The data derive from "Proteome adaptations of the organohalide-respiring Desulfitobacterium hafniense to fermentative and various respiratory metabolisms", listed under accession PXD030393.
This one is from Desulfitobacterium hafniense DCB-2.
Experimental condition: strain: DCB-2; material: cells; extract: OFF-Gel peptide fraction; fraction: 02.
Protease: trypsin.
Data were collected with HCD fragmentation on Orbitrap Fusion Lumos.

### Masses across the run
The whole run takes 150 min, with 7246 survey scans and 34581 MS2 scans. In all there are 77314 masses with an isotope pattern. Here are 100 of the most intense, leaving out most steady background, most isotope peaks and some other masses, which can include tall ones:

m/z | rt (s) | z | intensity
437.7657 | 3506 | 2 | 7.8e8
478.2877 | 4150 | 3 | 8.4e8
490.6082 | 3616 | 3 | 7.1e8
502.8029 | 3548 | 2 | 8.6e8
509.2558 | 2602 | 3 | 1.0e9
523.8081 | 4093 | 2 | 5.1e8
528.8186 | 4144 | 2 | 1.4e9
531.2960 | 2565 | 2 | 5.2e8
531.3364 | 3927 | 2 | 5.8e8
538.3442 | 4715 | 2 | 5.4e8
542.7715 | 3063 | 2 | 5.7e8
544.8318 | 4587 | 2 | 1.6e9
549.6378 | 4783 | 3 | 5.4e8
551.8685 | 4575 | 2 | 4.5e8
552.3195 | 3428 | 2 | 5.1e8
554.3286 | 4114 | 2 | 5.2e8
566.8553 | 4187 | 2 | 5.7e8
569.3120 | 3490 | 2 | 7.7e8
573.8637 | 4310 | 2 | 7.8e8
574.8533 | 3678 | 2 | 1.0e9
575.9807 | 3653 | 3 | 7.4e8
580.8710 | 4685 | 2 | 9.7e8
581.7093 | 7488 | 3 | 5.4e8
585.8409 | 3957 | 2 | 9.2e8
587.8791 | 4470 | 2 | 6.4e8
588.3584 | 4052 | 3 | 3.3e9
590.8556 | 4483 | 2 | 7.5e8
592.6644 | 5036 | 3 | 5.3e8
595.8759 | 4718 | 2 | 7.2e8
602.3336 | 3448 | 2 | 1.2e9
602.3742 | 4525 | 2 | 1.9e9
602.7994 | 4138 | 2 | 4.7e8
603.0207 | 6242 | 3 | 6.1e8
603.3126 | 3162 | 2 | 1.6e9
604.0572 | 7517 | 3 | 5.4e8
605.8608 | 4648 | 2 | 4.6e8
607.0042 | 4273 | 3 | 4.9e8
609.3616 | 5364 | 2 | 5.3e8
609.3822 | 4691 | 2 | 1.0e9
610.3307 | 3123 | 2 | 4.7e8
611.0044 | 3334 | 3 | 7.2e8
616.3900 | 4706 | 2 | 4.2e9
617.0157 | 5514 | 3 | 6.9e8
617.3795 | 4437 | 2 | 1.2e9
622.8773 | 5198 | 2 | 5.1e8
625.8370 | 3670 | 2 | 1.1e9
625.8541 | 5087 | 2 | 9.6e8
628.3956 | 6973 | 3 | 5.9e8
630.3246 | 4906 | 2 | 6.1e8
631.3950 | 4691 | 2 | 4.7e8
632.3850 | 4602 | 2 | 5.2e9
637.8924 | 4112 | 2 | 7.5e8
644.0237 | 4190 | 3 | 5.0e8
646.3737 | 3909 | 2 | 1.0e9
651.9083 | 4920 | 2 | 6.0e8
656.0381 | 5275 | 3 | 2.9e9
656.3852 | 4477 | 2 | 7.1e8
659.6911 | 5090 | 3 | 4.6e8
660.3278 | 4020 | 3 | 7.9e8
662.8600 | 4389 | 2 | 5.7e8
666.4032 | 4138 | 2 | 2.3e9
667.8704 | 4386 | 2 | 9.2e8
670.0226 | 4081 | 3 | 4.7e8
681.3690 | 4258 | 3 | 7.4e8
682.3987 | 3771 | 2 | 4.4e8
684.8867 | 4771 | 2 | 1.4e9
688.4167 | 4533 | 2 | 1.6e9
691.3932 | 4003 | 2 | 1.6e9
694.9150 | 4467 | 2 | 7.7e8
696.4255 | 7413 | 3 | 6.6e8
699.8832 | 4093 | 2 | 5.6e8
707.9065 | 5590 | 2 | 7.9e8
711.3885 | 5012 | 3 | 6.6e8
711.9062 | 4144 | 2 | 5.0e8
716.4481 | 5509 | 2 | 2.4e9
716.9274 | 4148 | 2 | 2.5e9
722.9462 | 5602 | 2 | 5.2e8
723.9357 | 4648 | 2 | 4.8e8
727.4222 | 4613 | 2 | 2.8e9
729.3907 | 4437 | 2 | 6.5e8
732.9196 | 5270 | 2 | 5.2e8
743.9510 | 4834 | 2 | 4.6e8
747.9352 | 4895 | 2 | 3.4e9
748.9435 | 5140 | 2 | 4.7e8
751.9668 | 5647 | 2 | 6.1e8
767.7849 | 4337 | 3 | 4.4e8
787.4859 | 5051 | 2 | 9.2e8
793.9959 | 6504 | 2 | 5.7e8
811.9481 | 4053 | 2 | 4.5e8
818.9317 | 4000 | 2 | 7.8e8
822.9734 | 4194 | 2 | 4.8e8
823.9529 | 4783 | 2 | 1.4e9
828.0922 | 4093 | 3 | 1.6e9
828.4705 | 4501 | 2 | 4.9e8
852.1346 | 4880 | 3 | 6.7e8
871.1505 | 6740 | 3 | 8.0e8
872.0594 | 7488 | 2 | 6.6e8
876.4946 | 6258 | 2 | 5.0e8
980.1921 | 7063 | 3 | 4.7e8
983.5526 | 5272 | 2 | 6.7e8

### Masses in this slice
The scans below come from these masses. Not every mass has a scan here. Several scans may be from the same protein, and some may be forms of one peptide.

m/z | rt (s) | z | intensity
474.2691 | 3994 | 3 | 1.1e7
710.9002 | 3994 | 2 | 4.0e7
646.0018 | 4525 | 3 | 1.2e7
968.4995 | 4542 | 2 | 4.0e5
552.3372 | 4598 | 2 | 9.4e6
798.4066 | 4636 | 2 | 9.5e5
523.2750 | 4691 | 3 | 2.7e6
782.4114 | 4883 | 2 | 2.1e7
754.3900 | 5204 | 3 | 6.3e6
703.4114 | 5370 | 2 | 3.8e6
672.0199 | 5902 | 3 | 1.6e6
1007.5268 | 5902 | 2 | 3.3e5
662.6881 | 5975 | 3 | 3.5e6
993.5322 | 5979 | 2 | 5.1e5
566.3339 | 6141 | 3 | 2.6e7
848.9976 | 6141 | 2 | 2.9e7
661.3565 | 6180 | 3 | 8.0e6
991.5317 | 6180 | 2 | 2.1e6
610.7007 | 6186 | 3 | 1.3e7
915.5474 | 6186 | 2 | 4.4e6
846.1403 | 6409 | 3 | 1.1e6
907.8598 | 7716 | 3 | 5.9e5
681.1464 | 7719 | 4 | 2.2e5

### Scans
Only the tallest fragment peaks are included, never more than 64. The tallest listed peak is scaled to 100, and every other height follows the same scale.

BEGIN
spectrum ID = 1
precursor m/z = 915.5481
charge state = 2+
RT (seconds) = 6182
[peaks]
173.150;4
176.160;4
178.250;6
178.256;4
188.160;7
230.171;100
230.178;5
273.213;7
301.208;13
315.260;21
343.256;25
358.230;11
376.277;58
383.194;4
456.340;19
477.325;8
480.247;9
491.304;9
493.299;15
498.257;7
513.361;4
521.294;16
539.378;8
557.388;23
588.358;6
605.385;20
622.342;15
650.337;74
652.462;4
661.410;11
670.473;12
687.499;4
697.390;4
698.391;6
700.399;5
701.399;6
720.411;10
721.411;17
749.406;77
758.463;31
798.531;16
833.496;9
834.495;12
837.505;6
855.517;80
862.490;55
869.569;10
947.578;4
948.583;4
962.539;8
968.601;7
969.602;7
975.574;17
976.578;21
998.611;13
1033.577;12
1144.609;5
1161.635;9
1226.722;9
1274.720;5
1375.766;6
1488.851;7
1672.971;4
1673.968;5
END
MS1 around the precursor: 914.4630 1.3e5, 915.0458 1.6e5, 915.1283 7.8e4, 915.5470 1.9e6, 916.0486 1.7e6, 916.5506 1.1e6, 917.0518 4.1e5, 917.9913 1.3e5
Annotation: 376.277 (y1); 491.304 (y2); 661.410 (y4); 758.463 (y5); 855.517 (y6); 968.601 (y7); 301.208 (b1); 358.230 (b2); 521.294 (b3); 650.337 (b4); 749.406 (b5); 862.490 (b6); 975.574 (b7); 837.505 (y6-H2O); 273.213 (a1); 493.299 (a3); 622.342 (a4); 721.411 (a5); 834.495 (a6); 947.578 (a7); 383.194 (int. PGLD); 480.247 (int. PPGLD); 230.171 (cleaved tag); 948.583 (a7 iso1); 969.602 (y7 iso1); 976.578 (b7 iso1)
Top candidate: (+229.16)-AGYEVIIPPGLDK(+229.16)
Match probability: 99%
From: D-lactate dehydrogenase (cytochrome) (Dhaf_3228, B8G1J4)
Apparently also in the isolation window: (+229.16)-ILTLQAELDQTK(+229.16) [z=2] - 456.340 (b2); 477.325 (y2); 557.388 (b3); 605.385 (y3); 670.473 (b4); 720.411 (y4); 798.531 (b5); 833.496 (y5); 869.569 (b6); 962.539 (y6); 998.611 (b7); 1033.577 (y7); 1161.635 (y8); 1226.722 (b9); 1274.720 (y9); 1375.766 (y10); 1488.851 (y11)

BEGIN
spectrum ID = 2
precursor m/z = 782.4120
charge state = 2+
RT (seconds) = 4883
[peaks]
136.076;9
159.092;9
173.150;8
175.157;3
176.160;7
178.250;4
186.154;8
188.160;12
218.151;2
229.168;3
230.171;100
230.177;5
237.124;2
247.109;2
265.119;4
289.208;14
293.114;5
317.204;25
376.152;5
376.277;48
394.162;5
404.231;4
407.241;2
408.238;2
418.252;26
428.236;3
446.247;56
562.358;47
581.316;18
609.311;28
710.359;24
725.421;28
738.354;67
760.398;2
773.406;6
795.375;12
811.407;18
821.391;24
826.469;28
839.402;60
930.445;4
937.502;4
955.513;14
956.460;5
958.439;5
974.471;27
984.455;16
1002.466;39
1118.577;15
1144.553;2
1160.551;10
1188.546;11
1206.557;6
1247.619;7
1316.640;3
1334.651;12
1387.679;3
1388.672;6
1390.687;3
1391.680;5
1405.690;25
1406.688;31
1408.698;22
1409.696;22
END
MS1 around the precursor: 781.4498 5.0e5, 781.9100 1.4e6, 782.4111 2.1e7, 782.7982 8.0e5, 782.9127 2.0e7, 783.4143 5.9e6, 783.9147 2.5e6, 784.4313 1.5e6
Annotation: 376.277 (y1); 562.358 (y2); 725.421 (y3); 826.469 (y4); 955.513 (y5); 1118.577 (y6); 1247.619 (y7); 317.204 (b1); 446.247 (b2); 609.311 (b3); 738.354 (b4); 839.402 (b5); 1002.466 (b6); 1188.546 (b7); 937.502 (y5-H2O); 428.236 (b2-H2O); 821.391 (b5-H2O); 984.455 (b6-H2O); 289.208 (a1); 418.252 (a2); 581.316 (a3); 710.359 (a4); 811.407 (a5); 974.471 (a6); 1160.551 (a7); 773.406 (parent-H2O++); 237.124 (int. TY-CO); 247.109 (int. TY-H2O); 265.119 (int. TY); 293.114 (int. EY); 376.152 (int. YET-H2O); 394.162 (int. YET); 136.076 (immonium Y); 159.092 (immonium W); 230.171 (cleaved tag)
Top candidate: (+229.16)-SEYETYWK(+229.16)
Match probability: 99%
From: D-lactate dehydrogenase (cytochrome) (Dhaf_3228, B8G1J4)

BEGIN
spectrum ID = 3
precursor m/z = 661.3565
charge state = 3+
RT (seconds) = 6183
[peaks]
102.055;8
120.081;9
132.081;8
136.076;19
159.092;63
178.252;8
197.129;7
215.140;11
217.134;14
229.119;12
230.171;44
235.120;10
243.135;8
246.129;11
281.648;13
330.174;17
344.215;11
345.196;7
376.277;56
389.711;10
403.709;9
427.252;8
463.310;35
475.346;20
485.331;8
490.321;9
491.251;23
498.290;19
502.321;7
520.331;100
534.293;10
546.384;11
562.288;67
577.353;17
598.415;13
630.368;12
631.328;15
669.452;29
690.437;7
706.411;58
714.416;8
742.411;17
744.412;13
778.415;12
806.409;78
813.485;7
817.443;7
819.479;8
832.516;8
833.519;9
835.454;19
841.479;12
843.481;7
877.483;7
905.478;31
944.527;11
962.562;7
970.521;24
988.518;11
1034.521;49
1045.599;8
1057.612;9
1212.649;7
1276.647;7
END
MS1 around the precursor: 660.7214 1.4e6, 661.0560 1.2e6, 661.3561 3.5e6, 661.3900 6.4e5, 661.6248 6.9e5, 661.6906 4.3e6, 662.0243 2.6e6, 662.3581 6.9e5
Annotation: 376.277 (y1); 463.310 (y2); 520.331 (y3); 706.411 (y4); 835.454 (y5); 344.215 (b1); 491.251 (b2); 562.288 (b3); 806.409 (b5); 905.478 (b6); 1034.521 (b7); 1276.647 (b9); 502.321 (y3-H2O); 345.196 (y4-NH3++); 817.443 (y5-H2O); 427.252 (b2-CH4SO); 498.290 (b3-CH4SO); 742.411 (b5-CH4SO); 841.479 (b6-CH4SO); 970.521 (b7-CH4SO); 1212.649 (b9-CH4SO); 534.293 (a3); 778.415 (a5); 877.483 (a6); 215.140 (int. EL-CO); 229.119 (int. VE); 243.135 (int. EL); 102.055 (immonium E); 120.081 (immonium F); 159.092 (immonium W); 230.171 (cleaved tag)
Top candidate: (+229.16)-NM(+15.99)APFVELEWGSK(+229.16)
Match probability: 99%
From: D-lactate dehydrogenase (cytochrome) (Dhaf_3228, B8G1J4)
Apparently also in the isolation window: (+229.16)-VVGIAYETVELSNK(+229.16) [z=3] - 485.331 (b3); 490.321 (y2); 577.353 (y3); 598.415 (b4); 669.452 (b5); 690.437 (y4); 819.479 (y5); 832.516 (b6)

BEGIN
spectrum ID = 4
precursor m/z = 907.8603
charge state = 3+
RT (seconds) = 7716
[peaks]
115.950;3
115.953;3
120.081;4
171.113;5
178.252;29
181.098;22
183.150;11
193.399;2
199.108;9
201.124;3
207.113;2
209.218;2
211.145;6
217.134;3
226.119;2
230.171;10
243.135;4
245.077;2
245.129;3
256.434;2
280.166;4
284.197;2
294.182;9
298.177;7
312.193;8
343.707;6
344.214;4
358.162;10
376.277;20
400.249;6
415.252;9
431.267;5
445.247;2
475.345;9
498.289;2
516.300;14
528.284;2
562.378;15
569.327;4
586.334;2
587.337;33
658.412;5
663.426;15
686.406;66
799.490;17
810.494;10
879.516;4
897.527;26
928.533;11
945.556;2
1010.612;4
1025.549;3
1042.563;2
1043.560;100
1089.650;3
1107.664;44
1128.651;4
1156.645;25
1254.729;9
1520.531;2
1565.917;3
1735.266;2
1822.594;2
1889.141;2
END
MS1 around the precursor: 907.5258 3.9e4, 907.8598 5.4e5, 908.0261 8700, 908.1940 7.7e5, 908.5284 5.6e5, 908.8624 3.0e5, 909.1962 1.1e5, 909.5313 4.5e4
Annotation: 376.277 (y1); 475.345 (y2); 562.378 (y3); 663.426 (y4); 810.494 (y5); 897.527 (y6); 1010.612 (y7); 1107.664 (y8); 1254.729 (y9); 1565.917 (y12); 344.214 (b1); 415.252 (b2); 516.300 (b3); 587.337 (b4); 686.406 (b5); 799.490 (b6); 928.533 (b7); 1043.560 (b8); 1156.645 (b9); 879.516 (y6-H2O); 1089.650 (y8-H2O); 498.289 (b3-H2O); 569.327 (b4-H2O); 1025.549 (b8-H2O); 658.412 (a5); 1128.651 (a9); 171.113 (int. AV); 181.098 (int. PT-H2O); 183.150 (int. IP-CO); 199.108 (int. PT); 201.124 (int. IS); 211.145 (int. IP); 217.134 (int. FP-CO); 243.135 (int. LE); 245.077 (int. ED); 245.129 (int. FP); 280.166 (int. PIS-H2O); 284.197 (int. AVL); 294.182 (int. IPT-H2O); 298.177 (int. PIS); 312.193 (int. IPT); 358.162 (int. LED); 445.247 (int. FPIS); 120.081 (immonium F); 230.171 (cleaved tag)
Top candidate: (+229.16)-NATAVLEDIPTIFPISFTSVK(+229.16)
Match probability: 99%
From: D-lactate dehydrogenase (cytochrome) (Dhaf_3228, B8G1J4)

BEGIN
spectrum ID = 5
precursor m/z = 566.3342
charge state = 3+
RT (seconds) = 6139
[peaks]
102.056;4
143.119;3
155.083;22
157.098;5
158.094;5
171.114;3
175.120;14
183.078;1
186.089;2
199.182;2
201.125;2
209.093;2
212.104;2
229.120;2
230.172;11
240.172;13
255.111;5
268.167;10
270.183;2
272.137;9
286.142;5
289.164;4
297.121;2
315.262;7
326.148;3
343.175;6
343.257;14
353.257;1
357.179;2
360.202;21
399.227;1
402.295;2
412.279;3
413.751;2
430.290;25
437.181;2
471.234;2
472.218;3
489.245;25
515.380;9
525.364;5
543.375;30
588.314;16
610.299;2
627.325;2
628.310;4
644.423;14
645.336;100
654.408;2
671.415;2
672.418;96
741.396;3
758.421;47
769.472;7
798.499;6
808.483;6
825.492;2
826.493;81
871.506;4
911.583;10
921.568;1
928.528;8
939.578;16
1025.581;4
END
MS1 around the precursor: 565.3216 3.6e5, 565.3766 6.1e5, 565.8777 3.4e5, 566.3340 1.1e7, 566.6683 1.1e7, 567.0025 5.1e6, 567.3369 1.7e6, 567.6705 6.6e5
Annotation: 175.120 (y1); 289.164 (y2); 360.202 (y3); 489.245 (y4); 588.314 (y5); 645.336 (y6); 758.421 (y7); 871.506 (y8); 928.528 (y9); 1025.581 (y10); 343.257 (b1); 430.290 (b2); 543.375 (b3); 672.418 (b4); 769.472 (b5); 826.493 (b6); 939.578 (b7); 158.094 (y1-NH3); 272.137 (y2-NH3); 343.175 (y3-NH3); 471.234 (y4-H2O); 472.218 (y4-NH3); 627.325 (y6-H2O); 628.310 (y6-NH3); 741.396 (y7-NH3); 412.279 (b2-H2O); 525.364 (b3-H2O); 654.408 (b4-H2O); 808.483 (b6-H2O); 921.568 (b7-H2O); 315.262 (a1); 402.295 (a2); 515.380 (a3); 644.423 (a4); 798.499 (a6); 911.583 (a7); 143.119 (int. GI-CO); 155.083 (int. PG); 157.098 (int. GV); 171.114 (int. GI); 186.089 (int. AN); 201.125 (int. SL); 229.120 (int. VE); 268.167 (int. PGI); 270.183 (int. LGV); 286.142 (int. GVE); 357.179 (int. GVEA); 399.227 (int. LGVE); 102.056 (immonium E); 230.172 (cleaved tag)
Top candidate: (+229.16)-ISLEPGILGVEANR
Match probability: 99%
From: D-lactate dehydrogenase (cytochrome) (Dhaf_3228, B8G1J4)

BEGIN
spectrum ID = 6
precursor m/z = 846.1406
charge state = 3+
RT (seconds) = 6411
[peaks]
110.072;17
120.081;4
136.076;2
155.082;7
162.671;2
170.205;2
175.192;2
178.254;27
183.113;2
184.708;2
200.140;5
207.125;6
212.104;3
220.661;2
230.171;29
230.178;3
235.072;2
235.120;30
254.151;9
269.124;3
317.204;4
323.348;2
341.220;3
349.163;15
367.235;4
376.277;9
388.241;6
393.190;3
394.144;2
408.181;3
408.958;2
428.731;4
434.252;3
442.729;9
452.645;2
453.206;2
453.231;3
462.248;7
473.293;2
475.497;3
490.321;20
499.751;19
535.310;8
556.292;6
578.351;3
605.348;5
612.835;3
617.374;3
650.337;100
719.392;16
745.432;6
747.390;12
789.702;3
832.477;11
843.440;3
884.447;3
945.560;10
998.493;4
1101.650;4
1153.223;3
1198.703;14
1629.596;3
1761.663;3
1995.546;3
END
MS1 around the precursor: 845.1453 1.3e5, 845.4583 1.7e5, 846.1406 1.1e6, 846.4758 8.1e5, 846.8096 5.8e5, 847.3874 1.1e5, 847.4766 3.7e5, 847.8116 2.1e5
Annotation: 376.277 (y1); 490.321 (y2); 605.348 (y3); 719.392 (y4); 832.477 (y5); 945.560 (y6); 1101.650 (y8); 1198.703 (y9); 317.204 (b1); 388.241 (b2); 535.310 (b3); 650.337 (b4); 747.390 (b5); 884.447 (b6); 442.729 (b6++); 998.493 (b7); 499.751 (b7++); 556.292 (b8++); 612.835 (b9++); 473.293 (y2-NH3); 155.082 (int. PG); 207.125 (int. PH-CO); 212.104 (int. NP); 235.120 (int. PH); 254.151 (int. PGV); 269.124 (int. NPG); 341.220 (int. NLL); 349.163 (int. PHN); 367.235 (int. PGVI); 462.248 (int. PHNL); 110.072 (immonium H); 120.081 (immonium F); 230.171 (cleaved tag)
Top candidate: (+229.16)-SAFDPHNLLNPGVIINDNK(+229.16)
Match probability: 99%
From: D-lactate dehydrogenase (cytochrome) (Dhaf_3228, B8G1J4)

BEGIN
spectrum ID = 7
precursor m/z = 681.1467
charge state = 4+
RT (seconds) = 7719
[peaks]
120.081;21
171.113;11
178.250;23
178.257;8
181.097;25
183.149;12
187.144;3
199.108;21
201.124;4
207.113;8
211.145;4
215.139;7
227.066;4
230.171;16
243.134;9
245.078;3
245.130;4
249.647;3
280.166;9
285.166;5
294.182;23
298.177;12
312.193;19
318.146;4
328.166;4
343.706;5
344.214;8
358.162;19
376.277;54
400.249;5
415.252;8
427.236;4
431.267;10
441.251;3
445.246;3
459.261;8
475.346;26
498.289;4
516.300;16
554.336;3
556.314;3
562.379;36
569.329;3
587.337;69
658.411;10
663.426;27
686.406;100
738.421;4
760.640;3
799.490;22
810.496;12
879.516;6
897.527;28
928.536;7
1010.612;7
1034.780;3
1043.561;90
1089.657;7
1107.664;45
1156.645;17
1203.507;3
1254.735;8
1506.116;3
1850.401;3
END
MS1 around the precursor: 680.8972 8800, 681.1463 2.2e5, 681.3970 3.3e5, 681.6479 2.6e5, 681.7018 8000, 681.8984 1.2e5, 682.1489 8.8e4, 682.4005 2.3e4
The same neutral mass as scan 4, at another charge and at about the same time. Shared peaks include that scan's y2, y3, y4, y5, y6, y7, y8 and y9.
Annotation: 376.277 (y1); 475.346 (y2); 562.379 (y3); 663.426 (y4); 810.496 (y5); 897.527 (y6); 1010.612 (y7); 1107.664 (y8); 554.336 (y8++); 1254.735 (y9); 344.214 (b1); 415.252 (b2); 516.300 (b3); 587.337 (b4); 686.406 (b5); 799.490 (b6); 928.536 (b7); 1043.561 (b8); 1156.645 (b9); 879.516 (y6-H2O); 1089.657 (y8-H2O); 498.289 (b3-H2O); 569.329 (b4-H2O); 658.411 (a5); 171.113 (int. AV); 181.097 (int. PT-H2O); 183.149 (int. IP-CO); 187.144 (int. TI-CO); 199.108 (int. PT); 201.124 (int. IS); 211.145 (int. IP); 215.139 (int. TI); 227.066 (int. ED-H2O); 243.134 (int. LE); 245.078 (int. ED); 245.130 (int. FP); 280.166 (int. PIS-H2O); 294.182 (int. IPT-H2O); 298.177 (int. PIS); 312.193 (int. IPT); 358.162 (int. LED); 445.246 (int. FPIS); 459.261 (int. PTIF); 556.314 (int. PTIFP); 120.081 (immonium F); 230.171 (cleaved tag)
Top candidate: (+229.16)-NATAVLEDIPTIFPISFTSVK(+229.16)
Match probability: 99%
From: D-lactate dehydrogenase (cytochrome) (Dhaf_3228, B8G1J4)

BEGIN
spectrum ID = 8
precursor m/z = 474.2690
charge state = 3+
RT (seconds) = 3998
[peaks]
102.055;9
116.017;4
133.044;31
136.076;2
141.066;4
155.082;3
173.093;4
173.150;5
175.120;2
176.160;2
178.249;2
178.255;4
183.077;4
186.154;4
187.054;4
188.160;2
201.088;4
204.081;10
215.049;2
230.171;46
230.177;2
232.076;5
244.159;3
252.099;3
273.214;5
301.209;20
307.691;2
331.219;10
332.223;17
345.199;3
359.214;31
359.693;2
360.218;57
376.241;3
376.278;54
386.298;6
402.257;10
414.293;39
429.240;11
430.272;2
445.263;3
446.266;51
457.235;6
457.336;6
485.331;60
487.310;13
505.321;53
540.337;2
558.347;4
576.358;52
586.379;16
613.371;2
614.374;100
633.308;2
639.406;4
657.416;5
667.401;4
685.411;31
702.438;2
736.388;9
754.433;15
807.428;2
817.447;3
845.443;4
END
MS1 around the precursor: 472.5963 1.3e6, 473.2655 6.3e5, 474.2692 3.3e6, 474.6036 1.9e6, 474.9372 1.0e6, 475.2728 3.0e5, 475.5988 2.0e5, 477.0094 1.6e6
Annotation: 376.278 (y1); 505.321 (y2); 576.358 (y3); 736.388 (y4); 807.428 (y5); 301.209 (b1); 414.293 (b2); 485.331 (b3); 614.374 (b4); 685.411 (b5); 845.443 (b6); 487.310 (y2-H2O); 244.159 (y2-H2O++); 558.347 (y3-H2O); 359.693 (y4-H2O++); 667.401 (b5-H2O); 273.214 (a1); 386.298 (a2); 457.336 (a3); 586.379 (a4); 657.416 (a5); 817.447 (a6); 173.093 (int. AE-CO); 183.077 (int. AE-H2O); 201.088 (int. AE); 204.081 (int. AC(+57.02)-CO); 232.076 (int. AC(+57.02)); 102.055 (immonium E); 133.044 (immonium C(cam)); 230.171 (cleaved tag)
Top candidate: (+229.16)-ALAEAC(+57.02)AEK(+229.16)
Match probability: 99%
From: D-lactate dehydrogenase (cytochrome) (Dhaf_3228, B8G1J4)

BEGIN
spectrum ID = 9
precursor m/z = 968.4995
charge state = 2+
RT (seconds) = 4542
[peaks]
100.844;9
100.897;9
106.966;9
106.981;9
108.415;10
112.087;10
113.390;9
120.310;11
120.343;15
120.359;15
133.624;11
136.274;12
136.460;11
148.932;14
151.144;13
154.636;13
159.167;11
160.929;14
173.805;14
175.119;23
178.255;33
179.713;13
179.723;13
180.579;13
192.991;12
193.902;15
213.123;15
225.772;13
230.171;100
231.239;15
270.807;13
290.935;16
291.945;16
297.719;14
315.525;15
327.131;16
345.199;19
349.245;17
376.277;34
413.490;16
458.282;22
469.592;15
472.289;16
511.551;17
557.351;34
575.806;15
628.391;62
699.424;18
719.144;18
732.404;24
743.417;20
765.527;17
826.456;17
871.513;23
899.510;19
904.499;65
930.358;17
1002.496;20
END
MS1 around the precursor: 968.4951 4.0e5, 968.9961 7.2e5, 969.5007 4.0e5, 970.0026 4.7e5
Annotation: 175.119 (y1); 472.289 (y4); 743.417 (y6); 345.199 (b1); 458.282 (b2); 557.351 (b3); 628.391 (b4); 699.424 (b5); 899.510 (b7); 826.456 (y7-CH4SO); 871.513 (a7); 112.087 (immonium R-NH3); 230.171 (cleaved tag)
Top candidate: (+229.16)-DLVAAAEM(+15.99)M(+15.99)DRPSLR
Match probability: 99%
From: D-lactate dehydrogenase (cytochrome) (Dhaf_3228, B8G1J4)

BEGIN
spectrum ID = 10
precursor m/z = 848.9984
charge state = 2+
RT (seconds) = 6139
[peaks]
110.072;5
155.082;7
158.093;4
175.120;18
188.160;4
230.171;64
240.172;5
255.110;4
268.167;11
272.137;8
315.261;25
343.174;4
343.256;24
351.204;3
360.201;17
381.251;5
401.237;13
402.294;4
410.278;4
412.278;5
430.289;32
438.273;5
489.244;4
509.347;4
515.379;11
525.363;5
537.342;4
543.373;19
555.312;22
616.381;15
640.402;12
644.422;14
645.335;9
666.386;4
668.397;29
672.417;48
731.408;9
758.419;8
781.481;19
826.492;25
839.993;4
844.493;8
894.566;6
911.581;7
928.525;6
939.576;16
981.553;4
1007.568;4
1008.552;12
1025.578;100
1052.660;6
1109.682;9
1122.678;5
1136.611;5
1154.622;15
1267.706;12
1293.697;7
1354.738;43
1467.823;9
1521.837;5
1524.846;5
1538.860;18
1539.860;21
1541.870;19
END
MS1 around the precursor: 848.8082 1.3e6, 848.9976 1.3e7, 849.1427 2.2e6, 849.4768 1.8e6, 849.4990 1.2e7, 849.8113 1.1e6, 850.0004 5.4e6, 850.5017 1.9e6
Same neutral mass as scan 5, at another charge and at about the same time. The peaks in common include scan 5's b7, y1, y3, y4, y6, y7, y9 and y10.
Annotation: 175.120 (y1); 360.201 (y3); 489.244 (y4); 645.335 (y6); 758.419 (y7); 928.525 (y9); 1025.578 (y10); 1154.622 (y11); 1267.706 (y12); 1354.738 (y13); 343.256 (b1); 430.289 (b2); 543.373 (b3); 672.417 (b4); 826.492 (b6); 939.576 (b7); 1052.660 (b8); 1109.682 (b9); 158.093 (y1-NH3); 272.137 (y2-NH3); 343.174 (y3-NH3); 1007.568 (y10-H2O); 1008.552 (y10-NH3); 1136.611 (y11-H2O); 412.278 (b2-H2O); 525.363 (b3-H2O); 315.261 (a1); 402.294 (a2); 515.379 (a3); 644.422 (a4); 911.581 (a7); 839.993 (parent-H2O++); 155.082 (int. PG); 268.167 (int. PGI); 381.251 (int. PGIL); 438.273 (int. PGILG); 537.342 (int. PGILGV); 230.171 (cleaved tag)
Top candidate: (+229.16)-ISLEPGILGVEANR
Match probability: 99%
From: D-lactate dehydrogenase (cytochrome) (Dhaf_3228, B8G1J4)

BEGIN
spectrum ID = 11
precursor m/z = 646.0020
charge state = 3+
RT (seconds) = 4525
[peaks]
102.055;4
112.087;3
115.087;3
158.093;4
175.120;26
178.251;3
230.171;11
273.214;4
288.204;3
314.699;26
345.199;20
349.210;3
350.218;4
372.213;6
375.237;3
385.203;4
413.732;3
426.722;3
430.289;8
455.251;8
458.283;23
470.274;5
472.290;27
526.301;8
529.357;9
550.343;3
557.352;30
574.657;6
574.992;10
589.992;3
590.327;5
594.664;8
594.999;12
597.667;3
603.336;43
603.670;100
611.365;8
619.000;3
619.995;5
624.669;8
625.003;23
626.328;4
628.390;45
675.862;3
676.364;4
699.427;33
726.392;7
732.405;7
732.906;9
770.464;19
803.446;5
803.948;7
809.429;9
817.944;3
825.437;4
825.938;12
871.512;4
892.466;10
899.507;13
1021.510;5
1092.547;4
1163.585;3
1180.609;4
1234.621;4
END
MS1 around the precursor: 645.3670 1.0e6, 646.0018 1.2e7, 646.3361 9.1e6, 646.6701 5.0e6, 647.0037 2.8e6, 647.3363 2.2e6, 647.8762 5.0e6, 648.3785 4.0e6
The same neutral mass as scan 9, in a different charge state and at about the same time. The peaks in common include that scan's b1, b2, b3, b4, b5, b7, y1 and y4.
Annotation: 175.120 (y1); 288.204 (y2); 375.237 (y3); 472.290 (y4); 314.699 (y5++); 372.213 (y6++); 345.199 (b1); 458.283 (b2); 557.352 (b3); 628.390 (b4); 699.427 (b5); 770.464 (b6); 899.507 (b7); 158.093 (y1-NH3); 611.365 (y5-NH3); 726.392 (y6-NH3); 430.289 (a2); 529.357 (a3); 871.512 (a7); 624.669 (parent-CH4SO+++); 102.055 (immonium E); 112.087 (immonium R-NH3); 230.171 (cleaved tag)
Top candidate: (+229.16)-DLVAAAEM(+15.99)M(+15.99)DRPSLR
Match probability: 99%
From: D-lactate dehydrogenase (cytochrome) (Dhaf_3228, B8G1J4)

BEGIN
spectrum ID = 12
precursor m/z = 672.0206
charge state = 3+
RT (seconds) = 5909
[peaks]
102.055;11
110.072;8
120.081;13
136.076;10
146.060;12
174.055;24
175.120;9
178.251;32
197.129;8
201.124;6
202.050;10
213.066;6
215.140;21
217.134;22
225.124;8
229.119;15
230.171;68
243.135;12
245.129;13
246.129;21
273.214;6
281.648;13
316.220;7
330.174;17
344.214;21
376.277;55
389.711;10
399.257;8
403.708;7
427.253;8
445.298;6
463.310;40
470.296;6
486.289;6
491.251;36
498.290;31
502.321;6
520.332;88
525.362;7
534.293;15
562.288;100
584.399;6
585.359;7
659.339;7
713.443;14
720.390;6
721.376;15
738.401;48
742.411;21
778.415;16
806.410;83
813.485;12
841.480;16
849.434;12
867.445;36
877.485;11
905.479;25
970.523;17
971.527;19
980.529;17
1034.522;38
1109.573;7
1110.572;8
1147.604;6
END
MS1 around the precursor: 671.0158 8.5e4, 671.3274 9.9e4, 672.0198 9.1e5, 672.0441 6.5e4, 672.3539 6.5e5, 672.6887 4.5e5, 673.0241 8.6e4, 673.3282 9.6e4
Relative to scan 3, the neutral mass is about 31.99 Da heavier. The peaks in common include that scan's b2, b3, b5, b6, b7, y1, y2 and y3. Shifted by that mass: scan 3's y4 to 738.401, y5 to 867.445.
Annotation: 376.277 (y1); 463.310 (y2); 520.332 (y3); 738.401 (y4); 867.445 (y5); 980.529 (y6); 1109.573 (y7); 344.214 (b1); 491.251 (b2); 562.288 (b3); 659.339 (b4); 806.410 (b5); 905.479 (b6); 1034.522 (b7); 1147.604 (b8); 445.298 (y2-H2O); 502.321 (y3-H2O); 720.390 (y4-H2O); 721.376 (y4-NH3); 849.434 (y5-H2O); 427.253 (b2-CH4SO); 498.290 (b3-CH4SO); 742.411 (b5-CH4SO); 841.480 (b6-CH4SO); 970.523 (b7-CH4SO); 316.220 (a1); 534.293 (a3); 778.415 (a5); 877.485 (a6); 201.124 (int. VE-CO); 215.140 (int. EL-CO); 217.134 (int. PF-CO); 225.124 (int. EL-H2O); 229.119 (int. VE); 243.135 (int. EL); 245.129 (int. PF); 102.055 (immonium E); 120.081 (immonium F); 230.171 (cleaved tag); 971.527 (b7-CH4SO iso1); 1110.572 (y7 iso1)
Top candidate: (+229.16)-NM(+15.99)APFVELEW(+31.99)GSK(+229.16)
Match probability: 90%
From: D-lactate dehydrogenase (cytochrome) (Dhaf_3228, B8G1J4)

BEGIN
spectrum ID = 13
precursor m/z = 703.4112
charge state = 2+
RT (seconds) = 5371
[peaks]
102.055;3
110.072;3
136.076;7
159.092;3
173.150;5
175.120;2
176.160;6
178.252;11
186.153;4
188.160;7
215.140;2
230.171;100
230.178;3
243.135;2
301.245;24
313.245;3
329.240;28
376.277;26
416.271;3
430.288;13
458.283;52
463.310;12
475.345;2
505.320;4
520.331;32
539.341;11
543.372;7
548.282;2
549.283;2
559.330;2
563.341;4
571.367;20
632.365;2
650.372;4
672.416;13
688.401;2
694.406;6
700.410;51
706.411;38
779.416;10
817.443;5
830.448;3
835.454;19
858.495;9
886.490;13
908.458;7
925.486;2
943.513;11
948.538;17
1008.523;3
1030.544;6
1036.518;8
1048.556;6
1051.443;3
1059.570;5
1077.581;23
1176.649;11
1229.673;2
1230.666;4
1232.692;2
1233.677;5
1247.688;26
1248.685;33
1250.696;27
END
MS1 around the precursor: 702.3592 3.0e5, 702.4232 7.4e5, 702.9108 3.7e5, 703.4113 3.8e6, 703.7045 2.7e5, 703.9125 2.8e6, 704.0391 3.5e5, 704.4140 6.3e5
Relative to scan 3, this peptide measures about 576.24 Da lighter. Recurring here: scan 3's y1, y2, y3, y4 and y5. Shifted by that mass: scan 3's b6 to 329.240 (b1 here), b7 to 458.283 (b2 here), b9 to 700.410 (b4 here).
Annotation: 376.277 (y1); 463.310 (y2); 520.331 (y3); 706.411 (y4); 835.454 (y5); 948.538 (y6); 1077.581 (y7); 329.240 (b1); 458.283 (b2); 571.367 (b3); 700.410 (b4); 886.490 (b5); 943.513 (b6); 1030.544 (b7); 688.401 (y4-H2O); 817.443 (y5-H2O); 1059.570 (y7-H2O); 301.245 (a1); 430.288 (a2); 543.372 (a3); 672.416 (a4); 858.495 (a5); 694.406 (parent-H2O++); 215.140 (int. EL-CO); 243.135 (int. EL); 102.055 (immonium E); 159.092 (immonium W); 230.171 (cleaved tag)
Top candidate: (+229.16)-VELEWGSK(+229.16)
Match probability: 99%
From: D-lactate dehydrogenase (cytochrome) (Dhaf_3228, B8G1J4)

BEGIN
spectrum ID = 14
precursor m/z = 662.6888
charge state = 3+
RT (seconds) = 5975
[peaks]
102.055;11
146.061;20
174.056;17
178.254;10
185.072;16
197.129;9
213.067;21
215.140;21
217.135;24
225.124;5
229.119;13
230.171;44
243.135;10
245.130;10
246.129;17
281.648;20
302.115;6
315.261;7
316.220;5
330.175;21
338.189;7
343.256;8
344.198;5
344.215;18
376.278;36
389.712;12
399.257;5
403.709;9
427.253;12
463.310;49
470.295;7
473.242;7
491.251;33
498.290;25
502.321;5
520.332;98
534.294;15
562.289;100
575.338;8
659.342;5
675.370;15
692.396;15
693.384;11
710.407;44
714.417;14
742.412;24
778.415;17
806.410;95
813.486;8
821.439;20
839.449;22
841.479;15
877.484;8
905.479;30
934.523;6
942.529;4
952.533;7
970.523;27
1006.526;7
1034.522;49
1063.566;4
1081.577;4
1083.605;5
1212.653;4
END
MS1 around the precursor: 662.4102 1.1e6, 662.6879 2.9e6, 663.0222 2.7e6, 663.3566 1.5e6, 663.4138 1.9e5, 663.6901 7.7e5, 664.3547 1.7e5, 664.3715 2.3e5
Compared with scan 3, this peptide measures about 4.00 Da heavier. Recurring here: that scan's b2, b3, b5, b6, b7, y1, y2 and y3. Moved by the same mass: that scan's y4 to 710.407, y5 to 839.449.
Annotation: 376.278 (y1); 463.310 (y2); 520.332 (y3); 710.407 (y4); 839.449 (y5); 952.533 (y6); 1081.577 (y7); 344.215 (b1); 491.251 (b2); 562.289 (b3); 659.342 (b4); 806.410 (b5); 905.479 (b6); 1034.522 (b7); 502.321 (y3-H2O); 692.396 (y4-H2O); 693.384 (y4-NH3); 821.439 (y5-H2O); 934.523 (y6-H2O); 1063.566 (y7-H2O); 427.253 (b2-CH4SO); 473.242 (b2-H2O); 498.290 (b3-CH4SO); 742.412 (b5-CH4SO); 841.479 (b6-CH4SO); 970.523 (b7-CH4SO); 1083.605 (b8-CH4SO); 1212.653 (b9-CH4SO); 316.220 (a1); 534.294 (a3); 778.415 (a5); 877.484 (a6); 1006.526 (a7); 215.140 (int. EL-CO); 217.135 (int. PF-CO); 225.124 (int. EL-H2O); 229.119 (int. VE); 243.135 (int. EL); 245.130 (int. PF); 344.198 (int. PFV); 102.055 (immonium E); 230.171 (cleaved tag)
Top candidate: (+229.16)-NM(+15.99)APFVELEW(+3.99)GSK(+229.16)
Match probability: 90%
From: D-lactate dehydrogenase (cytochrome) (Dhaf_3228, B8G1J4)

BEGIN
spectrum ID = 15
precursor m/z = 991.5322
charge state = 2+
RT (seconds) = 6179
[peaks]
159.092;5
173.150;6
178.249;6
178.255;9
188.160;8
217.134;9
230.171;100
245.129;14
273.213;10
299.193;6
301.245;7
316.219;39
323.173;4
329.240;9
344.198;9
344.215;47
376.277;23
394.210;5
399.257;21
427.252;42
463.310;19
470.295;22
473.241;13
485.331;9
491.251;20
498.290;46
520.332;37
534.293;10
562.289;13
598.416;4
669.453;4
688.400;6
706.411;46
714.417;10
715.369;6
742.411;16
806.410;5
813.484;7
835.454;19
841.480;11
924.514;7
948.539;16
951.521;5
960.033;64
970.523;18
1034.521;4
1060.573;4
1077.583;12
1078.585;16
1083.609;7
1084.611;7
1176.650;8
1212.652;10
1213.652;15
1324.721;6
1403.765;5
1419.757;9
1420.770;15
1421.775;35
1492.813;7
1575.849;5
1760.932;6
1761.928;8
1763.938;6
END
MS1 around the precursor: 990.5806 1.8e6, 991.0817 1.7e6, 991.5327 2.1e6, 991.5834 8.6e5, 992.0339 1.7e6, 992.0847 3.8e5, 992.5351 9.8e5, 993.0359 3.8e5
Same neutral mass as scan 3, in a different charge state and at about the same time. The peaks in common include that scan's b3, b5, b7, y1, y2, y3, y4 and y5.
Annotation: 376.277 (y1); 463.310 (y2); 520.332 (y3); 706.411 (y4); 835.454 (y5); 948.539 (y6); 1077.583 (y7); 1176.650 (y8); 1420.770 (y10); 344.215 (b1); 491.251 (b2); 562.289 (b3); 806.410 (b5); 1034.521 (b7); 688.400 (y4-H2O); 427.252 (b2-CH4SO); 473.241 (b2-H2O); 498.290 (b3-CH4SO); 742.411 (b5-CH4SO); 841.480 (b6-CH4SO); 970.523 (b7-CH4SO); 1083.609 (b8-CH4SO); 1212.652 (b9-CH4SO); 316.219 (a1); 534.293 (a3); 344.198 (int. PFV); 715.369 (int. PFVELE); 159.092 (immonium W); 230.171 (cleaved tag); 1078.585 (y7 iso1); 1084.611 (b8-CH4SO iso1); 1213.652 (b9-CH4SO iso1)
Top candidate: (+229.16)-NM(+15.99)APFVELEWGSK(+229.16)
Match probability: 99%
From: D-lactate dehydrogenase (cytochrome) (Dhaf_3228, B8G1J4)

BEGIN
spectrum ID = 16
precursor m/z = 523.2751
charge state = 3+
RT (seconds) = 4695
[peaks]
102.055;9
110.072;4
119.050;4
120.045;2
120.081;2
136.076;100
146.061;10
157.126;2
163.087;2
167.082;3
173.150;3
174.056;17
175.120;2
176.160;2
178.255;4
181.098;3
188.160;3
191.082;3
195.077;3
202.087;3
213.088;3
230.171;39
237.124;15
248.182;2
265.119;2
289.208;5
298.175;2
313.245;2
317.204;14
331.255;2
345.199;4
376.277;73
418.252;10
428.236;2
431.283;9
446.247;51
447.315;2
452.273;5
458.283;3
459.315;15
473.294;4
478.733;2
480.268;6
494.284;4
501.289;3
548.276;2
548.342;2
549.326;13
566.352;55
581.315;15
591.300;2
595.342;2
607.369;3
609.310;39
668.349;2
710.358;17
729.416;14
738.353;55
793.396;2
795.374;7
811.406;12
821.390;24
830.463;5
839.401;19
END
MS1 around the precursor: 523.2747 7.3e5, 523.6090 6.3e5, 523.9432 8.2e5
Against scan 2, the neutral mass is about 3.99 Da heavier. Recurring here: scan 2's b1, b2, b3, b4, b5 and y1. Shifted by that mass: scan 2's y2 to 566.352, y3 to 729.416, y4 to 830.463.
Annotation: 376.277 (y1); 566.352 (y2); 729.416 (y3); 830.463 (y4); 317.204 (b1); 446.247 (b2); 609.310 (b3); 738.353 (b4); 839.401 (b5); 548.342 (y2-H2O); 549.326 (y2-NH3); 428.236 (b2-H2O); 591.300 (b3-H2O); 821.390 (b5-H2O); 289.208 (a1); 418.252 (a2); 581.315 (a3); 710.358 (a4); 811.406 (a5); 237.124 (int. TY-CO); 265.119 (int. TY); 102.055 (immonium E); 136.076 (immonium Y); 230.171 (cleaved tag)
Top candidate: (+229.16)-SEYETYW(+3.99)K(+229.16)
Match probability: 90%
From: D-lactate dehydrogenase (cytochrome) (Dhaf_3228, B8G1J4)

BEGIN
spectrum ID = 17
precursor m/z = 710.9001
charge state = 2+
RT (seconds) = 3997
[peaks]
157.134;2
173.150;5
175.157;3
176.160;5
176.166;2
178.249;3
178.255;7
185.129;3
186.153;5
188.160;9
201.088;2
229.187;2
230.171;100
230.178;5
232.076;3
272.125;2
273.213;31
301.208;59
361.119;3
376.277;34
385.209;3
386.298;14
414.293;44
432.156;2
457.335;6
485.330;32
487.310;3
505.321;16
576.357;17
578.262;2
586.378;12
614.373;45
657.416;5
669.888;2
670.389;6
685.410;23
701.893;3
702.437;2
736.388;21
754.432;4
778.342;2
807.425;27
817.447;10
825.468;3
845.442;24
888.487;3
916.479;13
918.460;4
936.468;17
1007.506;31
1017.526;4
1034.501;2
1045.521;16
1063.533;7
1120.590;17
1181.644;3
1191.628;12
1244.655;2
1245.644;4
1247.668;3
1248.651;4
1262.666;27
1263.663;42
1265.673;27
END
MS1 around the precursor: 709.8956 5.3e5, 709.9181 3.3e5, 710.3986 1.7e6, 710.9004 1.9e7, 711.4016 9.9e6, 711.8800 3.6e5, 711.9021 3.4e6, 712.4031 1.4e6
Same neutral mass as scan 8, at another charge and at about the same time. The peaks in common include scan 8's b4, b5, b6, y1, y2, y3, y4 and y5.
Annotation: 376.277 (y1); 505.321 (y2); 576.357 (y3); 736.388 (y4); 807.425 (y5); 936.468 (y6); 1007.506 (y7); 1120.590 (y8); 301.208 (b1); 414.293 (b2); 485.330 (b3); 614.373 (b4); 685.410 (b5); 845.442 (b6); 916.479 (b7); 1045.521 (b8); 487.310 (y2-H2O); 918.460 (y6-H2O); 273.213 (a1); 386.298 (a2); 457.335 (a3); 586.378 (a4); 657.416 (a5); 817.447 (a6); 888.487 (a7); 1017.526 (a8); 701.893 (parent-H2O++); 157.134 (int. LA-CO); 185.129 (int. LA); 201.088 (int. AE); 232.076 (int. AC(+57.02)); 272.125 (int. AEA); 361.119 (int. EAC(+57.02)); 385.209 (int. LAEA); 432.156 (int. AEAC(+57.02)); 230.171 (cleaved tag)
Top candidate: (+229.16)-ALAEAC(+57.02)AEK(+229.16)
Match probability: 99%
From: D-lactate dehydrogenase (cytochrome) (Dhaf_3228, B8G1J4)

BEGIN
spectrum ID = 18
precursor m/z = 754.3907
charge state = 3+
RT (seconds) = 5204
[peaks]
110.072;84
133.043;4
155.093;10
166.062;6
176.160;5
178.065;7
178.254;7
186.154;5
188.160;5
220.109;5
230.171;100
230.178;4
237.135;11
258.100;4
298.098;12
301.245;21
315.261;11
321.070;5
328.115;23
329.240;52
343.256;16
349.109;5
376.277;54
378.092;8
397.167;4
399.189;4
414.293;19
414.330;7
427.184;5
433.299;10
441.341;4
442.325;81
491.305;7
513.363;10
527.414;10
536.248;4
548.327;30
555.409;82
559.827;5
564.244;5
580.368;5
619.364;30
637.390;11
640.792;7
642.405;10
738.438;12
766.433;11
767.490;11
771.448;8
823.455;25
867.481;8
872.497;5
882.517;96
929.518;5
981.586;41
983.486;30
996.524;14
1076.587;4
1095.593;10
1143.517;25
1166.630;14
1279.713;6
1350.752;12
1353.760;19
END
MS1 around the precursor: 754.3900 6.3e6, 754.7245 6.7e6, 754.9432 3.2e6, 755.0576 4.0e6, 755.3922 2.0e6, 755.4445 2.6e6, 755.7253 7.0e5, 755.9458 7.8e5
Annotation: 376.277 (y1); 491.305 (y2); 548.327 (y3); 619.364 (y4); 766.433 (y5); 823.455 (y6); 983.486 (y7); 1143.517 (y8); 640.792 (y9++); 329.240 (b1); 442.325 (b2); 555.409 (b3); 767.490 (b5); 882.517 (b6); 981.586 (b7); 559.827 (b8++); 301.245 (a1); 414.330 (a2); 527.414 (a3); 237.135 (int. VH); 298.098 (int. HC(+57.02)); 321.070 (int. C(+57.02)C(+57.02)); 328.115 (int. PDD); 378.092 (int. C(+57.02)C(+57.02)G); 397.167 (int. VHC(+57.02)); 427.184 (int. PDDV); 564.244 (int. PDDVH); 110.072 (immonium H); 133.043 (immonium C(cam)); 230.171 (cleaved tag)
Top candidate: (+229.16)-VIIPDDVHC(+57.02)C(+57.02)GFAGDK(+229.16)
Match probability: 99%
From: D-lactate dehydrogenase (cytochrome) (Dhaf_3228, B8G1J4)

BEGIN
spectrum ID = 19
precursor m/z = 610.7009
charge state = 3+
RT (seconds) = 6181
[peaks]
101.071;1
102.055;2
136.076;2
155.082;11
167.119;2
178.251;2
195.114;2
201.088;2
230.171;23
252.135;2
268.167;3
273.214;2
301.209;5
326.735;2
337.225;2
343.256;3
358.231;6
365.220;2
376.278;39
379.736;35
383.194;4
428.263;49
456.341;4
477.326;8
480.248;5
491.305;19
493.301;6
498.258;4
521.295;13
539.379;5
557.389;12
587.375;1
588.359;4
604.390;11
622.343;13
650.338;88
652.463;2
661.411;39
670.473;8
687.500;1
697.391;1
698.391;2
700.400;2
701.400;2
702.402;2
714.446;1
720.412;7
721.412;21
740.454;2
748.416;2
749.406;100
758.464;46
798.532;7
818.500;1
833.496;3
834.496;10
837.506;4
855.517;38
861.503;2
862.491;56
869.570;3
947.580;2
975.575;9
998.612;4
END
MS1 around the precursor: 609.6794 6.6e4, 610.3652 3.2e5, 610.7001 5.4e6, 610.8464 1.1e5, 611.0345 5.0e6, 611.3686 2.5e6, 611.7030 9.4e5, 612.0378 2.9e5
Same neutral mass as scan 1, at another charge and at about the same time. Recurring here: scan 1's b5, b6, b7, y1, y2, y4, y5 and y6.
Annotation: 376.278 (y1); 491.305 (y2); 604.390 (y3); 661.411 (y4); 758.464 (y5); 379.736 (y5++); 855.517 (y6); 428.263 (y6++); 301.209 (b1); 358.231 (b2); 521.295 (b3); 650.338 (b4); 749.406 (b5); 862.491 (b6); 975.575 (b7); 740.454 (y5-H2O); 837.506 (y6-H2O); 273.214 (a1); 493.301 (a3); 622.343 (a4); 721.412 (a5); 834.496 (a6); 947.580 (a7); 155.082 (int. PG); 167.119 (int. PP-CO); 195.114 (int. PP); 252.135 (int. PPG); 268.167 (int. PGL); 365.220 (int. IPPG); 383.194 (int. PGLD); 480.248 (int. PPGLD); 102.055 (immonium E); 136.076 (immonium Y); 230.171 (cleaved tag)
Top candidate: (+229.16)-AGYEVIIPPGLDK(+229.16)
Match probability: 99%
From: D-lactate dehydrogenase (cytochrome) (Dhaf_3228, B8G1J4)

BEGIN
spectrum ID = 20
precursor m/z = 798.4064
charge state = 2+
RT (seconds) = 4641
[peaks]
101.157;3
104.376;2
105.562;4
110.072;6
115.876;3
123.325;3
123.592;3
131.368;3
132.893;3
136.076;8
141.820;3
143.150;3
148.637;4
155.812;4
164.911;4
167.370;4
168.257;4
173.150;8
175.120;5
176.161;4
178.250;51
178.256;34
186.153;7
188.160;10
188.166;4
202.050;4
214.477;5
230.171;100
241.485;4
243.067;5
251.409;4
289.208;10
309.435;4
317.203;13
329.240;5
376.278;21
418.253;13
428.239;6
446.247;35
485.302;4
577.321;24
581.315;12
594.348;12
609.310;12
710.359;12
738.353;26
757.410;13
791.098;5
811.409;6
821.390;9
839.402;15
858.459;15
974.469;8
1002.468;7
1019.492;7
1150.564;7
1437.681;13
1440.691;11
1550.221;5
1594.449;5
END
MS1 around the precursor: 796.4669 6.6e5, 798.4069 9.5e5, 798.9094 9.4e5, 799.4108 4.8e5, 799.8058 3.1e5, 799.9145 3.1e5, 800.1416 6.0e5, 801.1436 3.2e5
Relative to scan 2, this peptide measures about 31.99 Da heavier. Recurring here: scan 2's b1, b2, b3, b4, b5, b6 and y1. Moved by the same mass: that scan's y2 to 594.348, y3 to 757.410, y4 to 858.459, y6 to 1150.564.
Annotation: 376.278 (y1); 594.348 (y2); 757.410 (y3); 858.459 (y4); 1150.564 (y6); 317.203 (b1); 446.247 (b2); 609.310 (b3); 738.353 (b4); 839.402 (b5); 1002.468 (b6); 577.321 (y2-NH3); 428.239 (b2-H2O); 821.390 (b5-H2O); 289.208 (a1); 418.253 (a2); 581.315 (a3); 710.359 (a4); 811.409 (a5); 974.469 (a6); 136.076 (immonium Y); 230.171 (cleaved tag)
Top candidate: (+229.16)-SEYETYW(+31.99)K(+229.16)
Match probability: 90%
From: D-lactate dehydrogenase (cytochrome) (Dhaf_3228, B8G1J4)

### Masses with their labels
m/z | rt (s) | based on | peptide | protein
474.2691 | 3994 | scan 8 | (+229.16)-ALAEAC(+57.02)AEK(+229.16) | D-lactate dehydrogenase (cytochrome) (B8G1J4)
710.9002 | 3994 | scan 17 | (+229.16)-ALAEAC(+57.02)AEK(+229.16) | D-lactate dehydrogenase (cytochrome) (B8G1J4)
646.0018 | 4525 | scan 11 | (+229.16)-DLVAAAEM(+15.99)M(+15.99)DRPSLR | D-lactate dehydrogenase (cytochrome) (B8G1J4)
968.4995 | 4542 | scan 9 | (+229.16)-DLVAAAEM(+15.99)M(+15.99)DRPSLR | D-lactate dehydrogenase (cytochrome) (B8G1J4)
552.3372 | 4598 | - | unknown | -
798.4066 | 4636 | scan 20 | (+229.16)-SEYETYW(+31.99)K(+229.16) | D-lactate dehydrogenase (cytochrome) (B8G1J4)
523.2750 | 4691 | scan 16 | (+229.16)-SEYETYW(+3.99)K(+229.16) | D-lactate dehydrogenase (cytochrome) (B8G1J4)
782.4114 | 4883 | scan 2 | (+229.16)-SEYETYWK(+229.16) | D-lactate dehydrogenase (cytochrome) (B8G1J4)
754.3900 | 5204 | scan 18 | (+229.16)-VIIPDDVHC(+57.02)C(+57.02)GFAGDK(+229.16) | D-lactate dehydrogenase (cytochrome) (B8G1J4)
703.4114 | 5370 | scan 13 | (+229.16)-VELEWGSK(+229.16) | D-lactate dehydrogenase (cytochrome) (B8G1J4)
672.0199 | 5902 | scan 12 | (+229.16)-NM(+15.99)APFVELEW(+31.99)GSK(+229.16) | D-lactate dehydrogenase (cytochrome) (B8G1J4)
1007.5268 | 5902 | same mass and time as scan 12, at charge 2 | (+229.16)-NM(+15.99)APFVELEW(+31.99)GSK(+229.16) | D-lactate dehydrogenase (cytochrome) (B8G1J4)
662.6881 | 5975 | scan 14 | (+229.16)-NM(+15.99)APFVELEW(+3.99)GSK(+229.16) | D-lactate dehydrogenase (cytochrome) (B8G1J4)
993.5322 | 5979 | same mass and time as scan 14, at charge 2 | (+229.16)-NM(+15.99)APFVELEW(+3.99)GSK(+229.16) | D-lactate dehydrogenase (cytochrome) (B8G1J4)
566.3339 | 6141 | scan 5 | (+229.16)-ISLEPGILGVEANR | D-lactate dehydrogenase (cytochrome) (B8G1J4)
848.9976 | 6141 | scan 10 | (+229.16)-ISLEPGILGVEANR | D-lactate dehydrogenase (cytochrome) (B8G1J4)
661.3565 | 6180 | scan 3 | (+229.16)-NM(+15.99)APFVELEWGSK(+229.16) | D-lactate dehydrogenase (cytochrome) (B8G1J4)
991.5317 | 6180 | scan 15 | (+229.16)-NM(+15.99)APFVELEWGSK(+229.16) | D-lactate dehydrogenase (cytochrome) (B8G1J4)
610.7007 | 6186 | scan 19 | (+229.16)-AGYEVIIPPGLDK(+229.16) | D-lactate dehydrogenase (cytochrome) (B8G1J4)
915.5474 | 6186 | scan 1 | (+229.16)-AGYEVIIPPGLDK(+229.16) | D-lactate dehydrogenase (cytochrome) (B8G1J4)
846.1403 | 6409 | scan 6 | (+229.16)-SAFDPHNLLNPGVIINDNK(+229.16) | D-lactate dehydrogenase (cytochrome) (B8G1J4)
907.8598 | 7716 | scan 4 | (+229.16)-NATAVLEDIPTIFPISFTSVK(+229.16) | D-lactate dehydrogenase (cytochrome) (B8G1J4)
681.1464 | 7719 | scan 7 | (+229.16)-NATAVLEDIPTIFPISFTSVK(+229.16) | D-lactate dehydrogenase (cytochrome) (B8G1J4)

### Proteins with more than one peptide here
- Scans 1, 2, 3, 4, 5, 6, 7, 8, 9, 10, 11, 12, 13, 14, 15, 16, 17, 18, 19 and 20: 10 peptides of D-lactate dehydrogenase (cytochrome) (Dhaf_3228, B8G1J4). These scans cover residues 138-151, 325-339, 379-407, 513-525, 535-553, 780-792 and 894-918 of its 978 residues.